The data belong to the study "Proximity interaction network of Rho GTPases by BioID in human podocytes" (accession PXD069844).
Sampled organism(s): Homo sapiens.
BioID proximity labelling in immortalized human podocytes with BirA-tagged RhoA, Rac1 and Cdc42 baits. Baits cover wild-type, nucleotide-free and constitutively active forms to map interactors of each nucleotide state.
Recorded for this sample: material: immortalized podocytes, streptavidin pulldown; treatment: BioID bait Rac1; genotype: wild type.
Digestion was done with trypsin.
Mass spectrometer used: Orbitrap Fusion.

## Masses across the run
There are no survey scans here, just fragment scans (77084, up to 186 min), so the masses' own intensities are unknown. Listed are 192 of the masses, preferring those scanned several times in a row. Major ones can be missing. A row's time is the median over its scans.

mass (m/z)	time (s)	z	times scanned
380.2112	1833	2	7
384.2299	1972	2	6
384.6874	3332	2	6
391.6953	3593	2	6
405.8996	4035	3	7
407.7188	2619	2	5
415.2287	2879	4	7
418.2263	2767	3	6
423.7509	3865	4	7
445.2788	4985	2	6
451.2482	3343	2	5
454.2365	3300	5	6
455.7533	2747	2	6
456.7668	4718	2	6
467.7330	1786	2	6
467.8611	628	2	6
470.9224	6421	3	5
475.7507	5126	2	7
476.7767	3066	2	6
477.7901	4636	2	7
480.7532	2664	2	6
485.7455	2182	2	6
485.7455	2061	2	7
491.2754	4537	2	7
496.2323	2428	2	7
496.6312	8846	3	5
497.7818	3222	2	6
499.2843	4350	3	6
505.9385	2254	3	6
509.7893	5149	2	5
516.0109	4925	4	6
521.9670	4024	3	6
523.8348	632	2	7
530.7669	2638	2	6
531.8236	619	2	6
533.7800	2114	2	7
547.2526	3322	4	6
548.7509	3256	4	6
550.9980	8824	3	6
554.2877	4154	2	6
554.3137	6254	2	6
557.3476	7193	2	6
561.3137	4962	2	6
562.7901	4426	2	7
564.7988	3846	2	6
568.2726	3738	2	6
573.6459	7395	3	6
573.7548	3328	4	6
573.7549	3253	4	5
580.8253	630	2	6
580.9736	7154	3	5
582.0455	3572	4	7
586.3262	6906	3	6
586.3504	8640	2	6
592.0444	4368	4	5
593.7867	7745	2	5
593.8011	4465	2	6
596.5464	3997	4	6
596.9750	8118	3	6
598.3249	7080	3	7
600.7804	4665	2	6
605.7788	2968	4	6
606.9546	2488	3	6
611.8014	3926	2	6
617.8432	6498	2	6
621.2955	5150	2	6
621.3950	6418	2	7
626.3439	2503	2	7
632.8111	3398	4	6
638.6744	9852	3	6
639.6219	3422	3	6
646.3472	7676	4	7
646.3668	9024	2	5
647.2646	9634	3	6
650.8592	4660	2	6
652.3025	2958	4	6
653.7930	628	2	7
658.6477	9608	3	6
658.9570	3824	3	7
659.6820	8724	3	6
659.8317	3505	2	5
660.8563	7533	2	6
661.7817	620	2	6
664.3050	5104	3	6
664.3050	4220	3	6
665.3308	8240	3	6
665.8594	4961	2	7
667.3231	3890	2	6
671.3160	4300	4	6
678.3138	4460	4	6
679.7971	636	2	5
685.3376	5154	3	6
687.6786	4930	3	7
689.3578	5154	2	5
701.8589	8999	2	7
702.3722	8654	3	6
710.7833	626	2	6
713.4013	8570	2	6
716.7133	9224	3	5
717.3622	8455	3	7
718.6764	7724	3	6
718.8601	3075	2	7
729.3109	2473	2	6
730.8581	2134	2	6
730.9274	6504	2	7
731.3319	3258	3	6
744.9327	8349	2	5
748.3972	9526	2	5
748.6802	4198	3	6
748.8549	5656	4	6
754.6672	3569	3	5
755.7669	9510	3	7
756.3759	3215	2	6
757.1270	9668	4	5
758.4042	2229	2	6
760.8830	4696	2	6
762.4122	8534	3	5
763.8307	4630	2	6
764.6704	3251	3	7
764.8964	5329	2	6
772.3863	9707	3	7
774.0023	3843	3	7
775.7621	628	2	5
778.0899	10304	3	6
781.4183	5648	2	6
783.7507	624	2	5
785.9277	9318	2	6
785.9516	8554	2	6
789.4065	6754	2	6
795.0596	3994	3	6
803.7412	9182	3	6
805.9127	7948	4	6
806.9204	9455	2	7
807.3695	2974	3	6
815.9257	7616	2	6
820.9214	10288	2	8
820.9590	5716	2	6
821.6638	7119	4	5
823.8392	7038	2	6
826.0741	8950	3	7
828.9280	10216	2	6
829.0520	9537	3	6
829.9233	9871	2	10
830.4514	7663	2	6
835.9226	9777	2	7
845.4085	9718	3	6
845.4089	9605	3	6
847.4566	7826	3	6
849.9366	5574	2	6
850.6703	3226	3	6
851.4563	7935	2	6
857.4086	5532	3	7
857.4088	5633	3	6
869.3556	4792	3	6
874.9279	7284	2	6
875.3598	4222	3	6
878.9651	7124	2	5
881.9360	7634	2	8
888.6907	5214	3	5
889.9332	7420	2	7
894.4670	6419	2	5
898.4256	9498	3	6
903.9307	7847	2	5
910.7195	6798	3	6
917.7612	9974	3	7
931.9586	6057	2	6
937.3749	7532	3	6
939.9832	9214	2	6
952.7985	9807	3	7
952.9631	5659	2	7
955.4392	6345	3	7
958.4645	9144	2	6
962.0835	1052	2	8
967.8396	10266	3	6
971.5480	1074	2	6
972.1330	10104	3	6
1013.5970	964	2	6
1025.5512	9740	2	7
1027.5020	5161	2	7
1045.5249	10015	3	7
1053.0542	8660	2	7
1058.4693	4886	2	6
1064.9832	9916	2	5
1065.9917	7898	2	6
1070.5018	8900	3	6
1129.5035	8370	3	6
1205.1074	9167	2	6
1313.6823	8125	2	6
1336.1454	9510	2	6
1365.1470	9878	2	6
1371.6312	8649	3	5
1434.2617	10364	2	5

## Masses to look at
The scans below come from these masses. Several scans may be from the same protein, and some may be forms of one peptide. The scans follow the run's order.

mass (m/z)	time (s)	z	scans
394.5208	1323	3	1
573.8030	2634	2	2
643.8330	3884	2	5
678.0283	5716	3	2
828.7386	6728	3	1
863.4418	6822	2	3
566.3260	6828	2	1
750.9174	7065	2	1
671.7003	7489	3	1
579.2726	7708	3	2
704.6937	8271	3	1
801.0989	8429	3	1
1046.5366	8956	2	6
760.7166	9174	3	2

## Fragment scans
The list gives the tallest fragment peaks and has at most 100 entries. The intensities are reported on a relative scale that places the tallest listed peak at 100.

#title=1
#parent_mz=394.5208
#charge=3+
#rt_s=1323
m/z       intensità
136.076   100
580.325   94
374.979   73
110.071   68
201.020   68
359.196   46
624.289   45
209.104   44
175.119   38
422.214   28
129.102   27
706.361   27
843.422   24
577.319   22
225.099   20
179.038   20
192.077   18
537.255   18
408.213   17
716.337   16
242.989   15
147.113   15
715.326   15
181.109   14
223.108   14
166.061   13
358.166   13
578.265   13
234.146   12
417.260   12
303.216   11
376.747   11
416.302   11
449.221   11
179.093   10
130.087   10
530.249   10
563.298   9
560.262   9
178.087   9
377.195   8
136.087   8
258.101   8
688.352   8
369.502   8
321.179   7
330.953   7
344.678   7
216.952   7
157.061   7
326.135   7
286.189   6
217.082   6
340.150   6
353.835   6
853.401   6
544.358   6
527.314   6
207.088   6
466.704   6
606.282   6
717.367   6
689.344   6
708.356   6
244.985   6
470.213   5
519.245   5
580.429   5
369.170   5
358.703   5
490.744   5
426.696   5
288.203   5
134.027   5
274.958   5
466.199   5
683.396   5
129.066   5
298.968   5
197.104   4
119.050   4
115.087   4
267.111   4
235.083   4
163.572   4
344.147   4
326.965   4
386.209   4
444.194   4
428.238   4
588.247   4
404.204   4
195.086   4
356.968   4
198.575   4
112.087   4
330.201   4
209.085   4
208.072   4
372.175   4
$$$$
Matches:
1) NSHHEC(+58.01)IRK - firm, 99%
Source protein: Ankycorbin (RAI14, Q9P0K7)
Assignments: 110.071 = immonium H, 112.087 = immonium R-NH3, 129.102 = y1-H2O, 130.087 = y1-NH3, 147.113 = y1, 286.189 = y2-NH3, 303.216 = y2, 344.678 = y5-H2O^2, 416.302 = y3, 422.214 = y6^2, 490.744 = y7^2, 577.319 = y4, 688.352 = y5-H2O, 706.361 = y5, 843.422 = y6

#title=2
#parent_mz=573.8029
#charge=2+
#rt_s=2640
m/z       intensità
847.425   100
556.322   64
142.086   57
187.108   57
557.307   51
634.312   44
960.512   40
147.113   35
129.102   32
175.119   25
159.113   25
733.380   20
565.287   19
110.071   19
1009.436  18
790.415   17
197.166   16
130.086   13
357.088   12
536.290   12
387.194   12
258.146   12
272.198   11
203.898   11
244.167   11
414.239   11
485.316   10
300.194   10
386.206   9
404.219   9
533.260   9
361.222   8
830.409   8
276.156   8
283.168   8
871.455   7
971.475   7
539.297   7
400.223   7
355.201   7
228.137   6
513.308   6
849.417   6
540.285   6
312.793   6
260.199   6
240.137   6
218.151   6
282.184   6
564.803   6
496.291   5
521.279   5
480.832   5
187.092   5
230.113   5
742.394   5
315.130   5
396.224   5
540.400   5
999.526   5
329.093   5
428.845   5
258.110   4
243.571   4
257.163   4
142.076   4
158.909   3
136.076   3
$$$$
Matches:
1) K(+58.01)LNVTEQEK - fair, 75%
Source protein: Alpha-enolase (ENO1, P06733), if the peptide is right
Assignments: 129.102 = y1-H2O, 130.086 = y1-NH3, 147.113 = y1, 159.113 = a1, 228.137 = internal-LN, 258.110 = internal-EQ, 258.146 = y2-H2O, 272.198 = a2, 276.156 = y2, 282.184 = b2-H2O, 283.168 = b2-NH3, 300.194 = b2, 386.206 = y3-H2O, 387.194 = y3-NH3, 396.224 = b3-H2O, 404.219 = y3, 414.239 = b3, 485.316 = a4, 513.308 = b4, 533.260 = y4, 564.803 = precursor-H2O^2, 565.287 = precursor-NH3^2, 634.312 = y5, 733.380 = y6, 830.409 = y7-NH3, 847.425 = y7, 871.455 = b7, 960.512 = y8

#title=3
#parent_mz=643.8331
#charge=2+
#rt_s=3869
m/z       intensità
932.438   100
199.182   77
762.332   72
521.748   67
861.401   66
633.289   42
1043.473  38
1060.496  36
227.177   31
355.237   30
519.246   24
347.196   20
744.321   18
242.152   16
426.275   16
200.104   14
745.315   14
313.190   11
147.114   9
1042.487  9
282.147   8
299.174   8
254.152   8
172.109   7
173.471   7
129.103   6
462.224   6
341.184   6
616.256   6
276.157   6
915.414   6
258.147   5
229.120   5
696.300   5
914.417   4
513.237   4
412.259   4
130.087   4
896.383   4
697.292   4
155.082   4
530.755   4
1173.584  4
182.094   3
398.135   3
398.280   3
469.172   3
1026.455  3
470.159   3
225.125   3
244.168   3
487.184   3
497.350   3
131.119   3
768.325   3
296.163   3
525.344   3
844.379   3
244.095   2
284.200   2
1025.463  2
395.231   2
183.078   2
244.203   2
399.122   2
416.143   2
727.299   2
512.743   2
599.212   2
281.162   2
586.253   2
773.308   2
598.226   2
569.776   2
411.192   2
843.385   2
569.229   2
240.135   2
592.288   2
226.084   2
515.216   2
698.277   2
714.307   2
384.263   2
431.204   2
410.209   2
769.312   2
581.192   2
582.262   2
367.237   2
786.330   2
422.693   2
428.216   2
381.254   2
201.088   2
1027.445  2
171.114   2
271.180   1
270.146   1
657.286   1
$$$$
Matches:
1) LLQAVENGDAEK - firm, 99%
Source protein: Ankycorbin (RAI14, Q9P0K7)
Assignments: 129.103 = y1-H2O, 130.087 = y1-NH3, 147.114 = y1, 171.114 = internal-AV, 172.109 = internal-QA-CO, 183.078 = internal-AE-H2O, 199.182 = a2, 200.104 = internal-QA, 201.088 = internal-AE, 226.084 = internal-EN-H2O, 227.177 = b2, 229.120 = internal-VE, 242.152 = internal-LQ, 244.095 = internal-EN, 258.147 = y2-H2O, 276.157 = y2, 299.174 = internal-QAV, 313.190 = internal-LQA, 347.196 = y3, 355.237 = b3, 398.280 = a4, 412.259 = internal-LQAV, 416.143 = internal-ENGD, 422.693 = y8-NH3^2, 426.275 = b4, 428.216 = internal-QAVE, 431.204 = y8^2, 462.224 = y4, 497.350 = a5, 519.246 = y5, 521.748 = y10-H2O^2, 525.344 = b5, 530.755 = y10^2, 616.256 = y6-NH3, 633.289 = y6, 744.321 = y7-H2O, 762.332 = y7, 843.385 = y8-H2O, 844.379 = y8-NH3, 861.401 = y8, 915.414 = y9-NH3, 932.438 = y9, 1042.487 = y10-H2O, 1043.473 = y10-NH3, 1060.496 = y10, 1173.584 = y11

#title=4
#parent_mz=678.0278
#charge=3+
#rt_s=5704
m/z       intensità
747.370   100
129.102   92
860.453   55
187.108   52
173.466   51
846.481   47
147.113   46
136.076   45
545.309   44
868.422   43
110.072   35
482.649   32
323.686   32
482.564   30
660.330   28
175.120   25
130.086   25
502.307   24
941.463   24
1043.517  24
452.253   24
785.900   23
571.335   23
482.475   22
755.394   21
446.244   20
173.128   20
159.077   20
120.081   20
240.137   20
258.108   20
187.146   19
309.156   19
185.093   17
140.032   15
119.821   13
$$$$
Matches:
1) K(+58.01)APPPPISPTQLSDVSSPR - fair, 70%
Source protein: Ankycorbin (RAI14, Q9P0K7), if the peptide is right
Assignments: 175.120 = y1, 240.137 = b2-H2O, 323.686 = b6^2, 446.244 = y4, 452.253 = b4, 502.307 = internal-PPPPI, 545.309 = y5, 660.330 = y6, 747.370 = y7, 846.481 = b8, 860.453 = y8

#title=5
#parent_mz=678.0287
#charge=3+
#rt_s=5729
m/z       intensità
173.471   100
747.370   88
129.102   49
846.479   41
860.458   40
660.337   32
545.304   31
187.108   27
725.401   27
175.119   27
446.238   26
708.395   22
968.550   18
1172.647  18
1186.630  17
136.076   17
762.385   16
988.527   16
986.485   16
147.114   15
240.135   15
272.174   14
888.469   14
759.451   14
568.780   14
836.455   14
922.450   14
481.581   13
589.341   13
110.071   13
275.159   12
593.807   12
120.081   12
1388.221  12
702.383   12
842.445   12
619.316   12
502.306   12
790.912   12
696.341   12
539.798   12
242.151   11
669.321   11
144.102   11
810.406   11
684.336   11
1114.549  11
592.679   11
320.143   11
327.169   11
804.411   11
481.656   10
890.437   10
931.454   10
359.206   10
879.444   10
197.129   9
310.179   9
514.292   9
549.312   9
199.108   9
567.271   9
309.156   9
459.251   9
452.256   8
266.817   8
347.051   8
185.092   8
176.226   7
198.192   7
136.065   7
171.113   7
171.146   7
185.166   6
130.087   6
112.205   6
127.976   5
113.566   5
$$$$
Matches:
1) K(+58.01)APPPPISPTQLSDVSSPR - fair, 70%
Source protein: Ankycorbin (RAI14, Q9P0K7), if the peptide is right
Assignments: 175.119 = y1, 240.135 = b2-H2O, 272.174 = y2, 275.159 = b5^2, 327.169 = internal-PTQ, 359.206 = y3, 446.238 = y4, 452.256 = b4, 502.306 = internal-PPPPI, 545.304 = y5, 549.312 = b5, 589.341 = internal-PPPPIS, 593.807 = y11^2, 660.337 = y6, 747.370 = y7, 759.451 = b7, 790.912 = y15^2, 842.445 = y8-H2O, 846.479 = b8, 860.458 = y8, 879.444 = y17-NH3^2, 988.527 = y9, 1172.647 = b11, 1186.630 = y11

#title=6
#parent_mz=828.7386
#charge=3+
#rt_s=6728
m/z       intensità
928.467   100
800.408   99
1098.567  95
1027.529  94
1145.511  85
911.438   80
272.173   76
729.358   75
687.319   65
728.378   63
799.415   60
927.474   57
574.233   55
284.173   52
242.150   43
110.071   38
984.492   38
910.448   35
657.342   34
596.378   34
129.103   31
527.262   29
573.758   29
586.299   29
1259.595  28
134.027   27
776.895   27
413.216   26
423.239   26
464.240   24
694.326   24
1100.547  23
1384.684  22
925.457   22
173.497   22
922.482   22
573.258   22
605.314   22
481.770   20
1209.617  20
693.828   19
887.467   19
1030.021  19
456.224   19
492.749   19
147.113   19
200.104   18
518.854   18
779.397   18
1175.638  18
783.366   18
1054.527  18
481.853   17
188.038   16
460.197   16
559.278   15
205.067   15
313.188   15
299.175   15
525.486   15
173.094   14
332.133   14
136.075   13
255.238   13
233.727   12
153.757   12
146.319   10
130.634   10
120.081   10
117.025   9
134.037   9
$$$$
Matches:
1) TALHYAAAQGC(+58.01)LQAVQILC(+58.01)EHK - firm, 99%
Source protein: Ankycorbin (RAI14, Q9P0K7)
Assignments: 110.071 = immonium H, 129.103 = y1-H2O, 136.075 = immonium Y, 147.113 = y1, 173.094 = b2, 200.104 = internal-AQ, 242.150 = internal-LQ, 284.173 = y2, 299.175 = internal-QAV, 313.188 = internal-LQA, 413.216 = y3, 423.239 = b4, 456.224 = y7-NH3^2, 464.240 = b9^2, 492.749 = b10^2, 573.258 = b11^2, 573.758 = b11^2 iso1, 574.233 = y4, 586.299 = b5, 605.314 = y10-NH3^2, 657.342 = b6, 687.319 = y5, 693.828 = b13^2, 694.326 = b13^2 iso1, 728.378 = b7, 729.358 = b14^2, 783.366 = y6-NH3, 799.415 = b8, 800.408 = y6, 910.448 = b9-NH3, 911.438 = y7-NH3, 927.474 = b9, 928.467 = y7, 984.492 = b10, 1027.529 = y8, 1098.567 = y9, 1145.511 = b11, 1209.617 = y10-NH3

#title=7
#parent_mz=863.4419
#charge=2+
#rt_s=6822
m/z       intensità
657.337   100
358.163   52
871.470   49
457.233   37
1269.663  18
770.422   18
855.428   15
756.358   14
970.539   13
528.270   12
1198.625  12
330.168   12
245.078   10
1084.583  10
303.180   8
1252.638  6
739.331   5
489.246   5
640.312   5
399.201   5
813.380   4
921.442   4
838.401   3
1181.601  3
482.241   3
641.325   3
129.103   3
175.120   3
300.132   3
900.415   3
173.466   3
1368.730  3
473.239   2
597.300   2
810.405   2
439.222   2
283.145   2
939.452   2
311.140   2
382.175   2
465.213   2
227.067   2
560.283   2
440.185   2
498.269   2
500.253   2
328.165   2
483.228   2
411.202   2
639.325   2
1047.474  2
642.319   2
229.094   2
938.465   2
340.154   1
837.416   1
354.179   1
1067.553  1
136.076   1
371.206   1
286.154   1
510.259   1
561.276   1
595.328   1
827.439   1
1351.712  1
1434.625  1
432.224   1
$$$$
Matches:
1) EDLVGPEVGASPQSGRK - tentative, 60%
Source protein: Ras-specific guanine nucleotide-releasing factor RalGPS2 (RALGPS2, Q86X27), if the peptide is right
Assignments: 129.103 = y1-H2O, 227.067 = b2-H2O, 245.078 = b2, 330.168 = a3, 340.154 = b3-H2O, 358.163 = b3, 439.222 = b4-H2O, 457.233 = b4, 1252.638 = y13-NH3, 1269.663 = y13, 1351.712 = y14-NH3, 1368.730 = y14

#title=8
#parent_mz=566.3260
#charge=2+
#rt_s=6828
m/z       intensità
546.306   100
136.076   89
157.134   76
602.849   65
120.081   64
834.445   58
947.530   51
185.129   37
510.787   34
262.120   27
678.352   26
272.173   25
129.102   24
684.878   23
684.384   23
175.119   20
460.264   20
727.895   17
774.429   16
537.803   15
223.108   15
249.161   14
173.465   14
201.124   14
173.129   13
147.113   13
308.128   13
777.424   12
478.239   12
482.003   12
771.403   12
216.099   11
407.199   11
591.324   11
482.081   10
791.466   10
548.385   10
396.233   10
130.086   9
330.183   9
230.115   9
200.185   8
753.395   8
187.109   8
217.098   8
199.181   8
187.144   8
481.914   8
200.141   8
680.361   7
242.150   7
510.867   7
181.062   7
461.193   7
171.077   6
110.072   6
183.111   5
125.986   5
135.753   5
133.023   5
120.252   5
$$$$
Matches:
1) AILGVSLAVC(+58.01)K - firm, 99%
Source protein: Alpha-enolase (ENO1, P06733) (or a close relative)
Assignments: 129.102 = y1-H2O, 130.086 = y1-NH3, 147.113 = y1, 157.134 = a2, 185.129 = b2, 308.128 = y2, 407.199 = y3, 478.239 = y4, 591.324 = y5, 678.352 = y6, 777.424 = y7, 834.445 = y8, 947.530 = y9

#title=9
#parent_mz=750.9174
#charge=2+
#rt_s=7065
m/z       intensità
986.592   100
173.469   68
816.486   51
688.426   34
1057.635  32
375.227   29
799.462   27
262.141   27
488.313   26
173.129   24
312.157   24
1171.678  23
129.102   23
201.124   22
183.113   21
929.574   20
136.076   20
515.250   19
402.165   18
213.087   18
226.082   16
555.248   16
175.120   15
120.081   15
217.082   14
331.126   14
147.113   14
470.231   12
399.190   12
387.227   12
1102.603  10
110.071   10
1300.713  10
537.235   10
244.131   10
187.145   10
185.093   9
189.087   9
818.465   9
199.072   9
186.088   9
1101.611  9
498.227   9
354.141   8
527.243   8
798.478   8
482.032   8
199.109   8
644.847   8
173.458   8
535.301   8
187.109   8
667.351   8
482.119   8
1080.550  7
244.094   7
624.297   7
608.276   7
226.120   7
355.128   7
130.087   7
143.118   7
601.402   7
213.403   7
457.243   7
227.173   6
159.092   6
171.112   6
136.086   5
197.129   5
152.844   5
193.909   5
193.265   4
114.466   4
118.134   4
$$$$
Matches:
1) LSENAGIQSLLLS(+27.99)K - good, 90%
Source protein: Ankycorbin (RAI14, Q9P0K7)
Assignments: 129.102 = y1-H2O, 130.087 = y1-NH3, 143.118 = internal-GI-CO, 147.113 = y1, 171.112 = internal-GI, 173.129 = a2, 183.113 = b2-H2O, 186.088 = internal-NA, 189.087 = internal-SE-CO, 199.072 = internal-SE-H2O, 201.124 = b2, 217.082 = internal-SE, 226.082 = internal-EN-H2O, 244.094 = internal-EN, 244.131 = y2-H2O, 262.141 = y2, 312.157 = b3-H2O, 331.126 = internal-SEN, 375.227 = y3, 402.165 = internal-SENA, 488.313 = y4, 498.227 = b5-NH3, 515.250 = b5, 555.248 = b6-NH3, 601.402 = y5, 667.351 = b7-H2O, 688.426 = y6, 798.478 = y7-H2O, 799.462 = y7-NH3, 816.486 = y7, 929.574 = y8, 986.592 = y9, 1057.635 = y10, 1171.678 = y11, 1300.713 = y12

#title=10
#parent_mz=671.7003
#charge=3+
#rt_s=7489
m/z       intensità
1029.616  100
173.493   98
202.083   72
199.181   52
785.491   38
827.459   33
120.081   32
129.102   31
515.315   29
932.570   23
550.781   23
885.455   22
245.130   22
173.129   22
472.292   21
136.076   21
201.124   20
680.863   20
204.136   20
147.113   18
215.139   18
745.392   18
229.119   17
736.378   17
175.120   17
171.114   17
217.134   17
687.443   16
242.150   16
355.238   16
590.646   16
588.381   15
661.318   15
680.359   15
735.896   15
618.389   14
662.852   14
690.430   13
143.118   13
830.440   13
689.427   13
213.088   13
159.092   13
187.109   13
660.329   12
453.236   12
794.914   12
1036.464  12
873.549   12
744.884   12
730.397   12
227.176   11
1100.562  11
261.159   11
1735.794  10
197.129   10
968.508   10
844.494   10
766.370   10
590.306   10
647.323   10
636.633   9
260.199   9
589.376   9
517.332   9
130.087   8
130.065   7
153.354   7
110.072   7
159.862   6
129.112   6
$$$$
Relative to scan 3, this peptide measures about 726.43 Da heavier. Shared peaks include scan 3's b2, b3 and y1.
Matches:
1) LLQAVENGDAEK(+58.01)VASLLGK - fair, 75%
Source protein: Ankycorbin (RAI14, Q9P0K7), if the peptide is right
Assignments: 129.102 = y1-H2O, 130.087 = y1-NH3, 147.113 = y1, 187.109 = y2-NH3, 199.181 = a2, 204.136 = y2, 227.176 = b2, 355.238 = b3, 517.332 = y5, 588.381 = y6, 680.359 = y13^2, 680.863 = y13^2 iso1, 687.443 = y7, 736.378 = y14-NH3^2, 744.884 = y14^2, 745.392 = y14^2 iso1, 873.549 = y8, 885.455 = y17-NH3^2

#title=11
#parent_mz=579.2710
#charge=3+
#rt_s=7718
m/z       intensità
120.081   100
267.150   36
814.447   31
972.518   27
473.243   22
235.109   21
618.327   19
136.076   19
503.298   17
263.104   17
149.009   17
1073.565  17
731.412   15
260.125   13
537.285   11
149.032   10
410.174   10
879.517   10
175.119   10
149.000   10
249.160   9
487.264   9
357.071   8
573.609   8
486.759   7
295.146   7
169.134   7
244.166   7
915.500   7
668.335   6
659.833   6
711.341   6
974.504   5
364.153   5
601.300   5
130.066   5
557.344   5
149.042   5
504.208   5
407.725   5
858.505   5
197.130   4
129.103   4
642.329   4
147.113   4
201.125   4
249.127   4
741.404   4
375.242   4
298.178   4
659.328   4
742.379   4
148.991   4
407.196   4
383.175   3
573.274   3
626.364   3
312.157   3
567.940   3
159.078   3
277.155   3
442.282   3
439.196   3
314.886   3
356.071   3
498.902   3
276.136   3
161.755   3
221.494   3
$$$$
Matches: no peptide assigned

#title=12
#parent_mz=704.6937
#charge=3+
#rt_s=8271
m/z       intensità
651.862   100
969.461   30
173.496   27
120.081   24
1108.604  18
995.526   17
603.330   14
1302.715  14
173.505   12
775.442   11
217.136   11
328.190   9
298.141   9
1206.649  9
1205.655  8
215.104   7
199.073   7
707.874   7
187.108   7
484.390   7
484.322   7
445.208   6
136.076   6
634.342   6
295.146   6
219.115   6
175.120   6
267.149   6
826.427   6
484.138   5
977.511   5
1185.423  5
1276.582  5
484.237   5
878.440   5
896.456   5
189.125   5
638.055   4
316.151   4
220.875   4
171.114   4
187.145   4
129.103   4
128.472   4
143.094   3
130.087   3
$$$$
Matches:
1) ESVFFAEPPFK(+58.01)AEISSIR - tentative, 40%
Source protein: Ankycorbin (RAI14, Q9P0K7), if the peptide is right
Assignments: 120.081 = immonium F, 175.120 = y1, 187.108 = internal-SV, 199.073 = b2-H2O, 219.115 = internal-FA, 267.149 = internal-FF-CO, 295.146 = internal-FF, 298.141 = b3-H2O, 316.151 = b3, 445.208 = b4-H2O, 603.330 = y10^2, 651.862 = y11^2, 707.874 = y12-NH3^2, 775.442 = y7, 1108.604 = y9, 1205.655 = y10, 1206.649 = y10 iso1, 1302.715 = y11

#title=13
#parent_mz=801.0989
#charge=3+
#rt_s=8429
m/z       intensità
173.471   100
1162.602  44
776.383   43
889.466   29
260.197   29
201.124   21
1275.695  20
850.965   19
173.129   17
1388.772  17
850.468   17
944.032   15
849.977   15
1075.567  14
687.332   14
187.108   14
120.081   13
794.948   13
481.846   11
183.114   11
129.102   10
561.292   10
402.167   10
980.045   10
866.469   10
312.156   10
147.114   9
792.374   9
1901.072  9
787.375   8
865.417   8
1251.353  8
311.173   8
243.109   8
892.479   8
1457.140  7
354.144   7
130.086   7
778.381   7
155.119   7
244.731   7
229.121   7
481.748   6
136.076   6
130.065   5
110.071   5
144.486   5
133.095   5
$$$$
Compared with scan 9, the neutral mass is about 900.45 Da heavier. Shared peaks include that scan's b2 and y1. Shifted by that mass: scan 9's y2 to 1162.602 (y10 here), y3 to 1275.695 (y11 here), y4 to 1388.772 (y12 here).
Matches:
1) LSENAGIQSLLLSK(+58.01)ISQDADLK - fair, 75%
Source protein: Ankycorbin (RAI14, Q9P0K7), if the peptide is right
Assignments: 129.102 = y1-H2O, 130.086 = y1-NH3, 147.114 = y1, 173.129 = a2, 183.114 = b2-H2O, 201.124 = b2, 229.121 = internal-DL, 243.109 = internal-NAG, 260.197 = y2, 312.156 = b3-H2O, 402.167 = internal-SENA, 561.292 = y5, 776.383 = y7, 794.948 = y14^2, 849.977 = y15-H2O^2, 850.468 = y15-NH3^2, 850.965 = y15-NH3^2 iso1, 889.466 = y8, 944.032 = y17^2, 1075.567 = y9, 1162.602 = y10, 1275.695 = y11, 1388.772 = y12

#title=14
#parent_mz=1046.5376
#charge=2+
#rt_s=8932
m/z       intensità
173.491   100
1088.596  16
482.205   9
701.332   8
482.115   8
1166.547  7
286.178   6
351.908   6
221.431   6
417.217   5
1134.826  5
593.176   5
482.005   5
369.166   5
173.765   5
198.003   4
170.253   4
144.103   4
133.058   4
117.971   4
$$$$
Matches:
1) TALMLAC(+58.01)EIGSSNAVEALIK - tentative, 60%
Source protein: Ankycorbin (RAI14, Q9P0K7), if the peptide is right
Assignments: 286.178 = b3, 417.217 = b4, 1088.596 = y11

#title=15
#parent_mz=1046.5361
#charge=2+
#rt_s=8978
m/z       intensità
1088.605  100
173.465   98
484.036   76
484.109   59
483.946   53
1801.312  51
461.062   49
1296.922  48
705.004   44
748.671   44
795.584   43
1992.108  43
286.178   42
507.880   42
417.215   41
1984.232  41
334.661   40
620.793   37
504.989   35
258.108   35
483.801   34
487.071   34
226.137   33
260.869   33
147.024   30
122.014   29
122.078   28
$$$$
Matches:
1) TALMLAC(+58.01)EIGSSNAVEALIK - tentative, 60%
Source protein: Ankycorbin (RAI14, Q9P0K7), if the peptide is right
Assignments: 286.178 = b3, 417.215 = b4, 1088.605 = y11

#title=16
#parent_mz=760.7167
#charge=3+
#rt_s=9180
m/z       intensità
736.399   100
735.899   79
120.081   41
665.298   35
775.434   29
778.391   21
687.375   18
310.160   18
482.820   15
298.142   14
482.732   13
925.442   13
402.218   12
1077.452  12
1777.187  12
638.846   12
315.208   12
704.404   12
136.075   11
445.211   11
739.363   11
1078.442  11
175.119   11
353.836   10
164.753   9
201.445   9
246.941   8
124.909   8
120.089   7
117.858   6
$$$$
Matches:
1) ESVFFAEPPFK(+226.08)AEISSIR - tentative, 40%
Source protein: Ankycorbin (RAI14, Q9P0K7), if the peptide is right
Assignments: 120.081 = immonium F, 175.119 = y1, 298.142 = b3-H2O, 445.211 = b4-H2O, 638.846 = y9^2, 687.375 = y10^2, 704.404 = y6, 735.899 = y11^2, 736.399 = y11^2 iso1, 775.434 = y7

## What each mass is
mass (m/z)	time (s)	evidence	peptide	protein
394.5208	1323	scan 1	NSHHEC(+58.01)IRK	RAI14
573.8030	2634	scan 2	K(+58.01)LNVTEQEK (uncertain)	ENO1, if the peptide is right
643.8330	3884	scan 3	LLQAVENGDAEK	RAI14
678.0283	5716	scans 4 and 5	K(+58.01)APPPPISPTQLSDVSSPR (uncertain)	RAI14, if the peptide is right
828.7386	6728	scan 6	TALHYAAAQGC(+58.01)LQAVQILC(+58.01)EHK	RAI14
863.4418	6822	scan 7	EDLVGPEVGASPQSGRK (uncertain)	RALGPS2, if the peptide is right
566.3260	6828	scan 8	AILGVSLAVC(+58.01)K	ENO1 (or a close relative)
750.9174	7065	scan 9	LSENAGIQSLLLS(+27.99)K	RAI14
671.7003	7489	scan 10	LLQAVENGDAEK(+58.01)VASLLGK (uncertain)	RAI14, if the peptide is right
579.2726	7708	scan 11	unknown	-
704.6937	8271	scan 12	ESVFFAEPPFK(+58.01)AEISSIR (only a guess)	RAI14, if the peptide is right
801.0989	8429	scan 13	LSENAGIQSLLLSK(+58.01)ISQDADLK (uncertain)	RAI14, if the peptide is right
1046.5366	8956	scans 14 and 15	TALMLAC(+58.01)EIGSSNAVEALIK (uncertain)	RAI14, if the peptide is right
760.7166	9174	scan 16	ESVFFAEPPFK(+226.08)AEISSIR (only a guess)	RAI14, if the peptide is right

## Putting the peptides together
- Scans 1, 3, 6 and 9: 4 peptides of Ankycorbin (RAI14, Q9P0K7). These scans cover residues 23-34, 96-104, 121-142 and 227-240 of its 980 residues. Scans 4, 5, 10, 12, 13, 14, 15 and 16 may belong here too.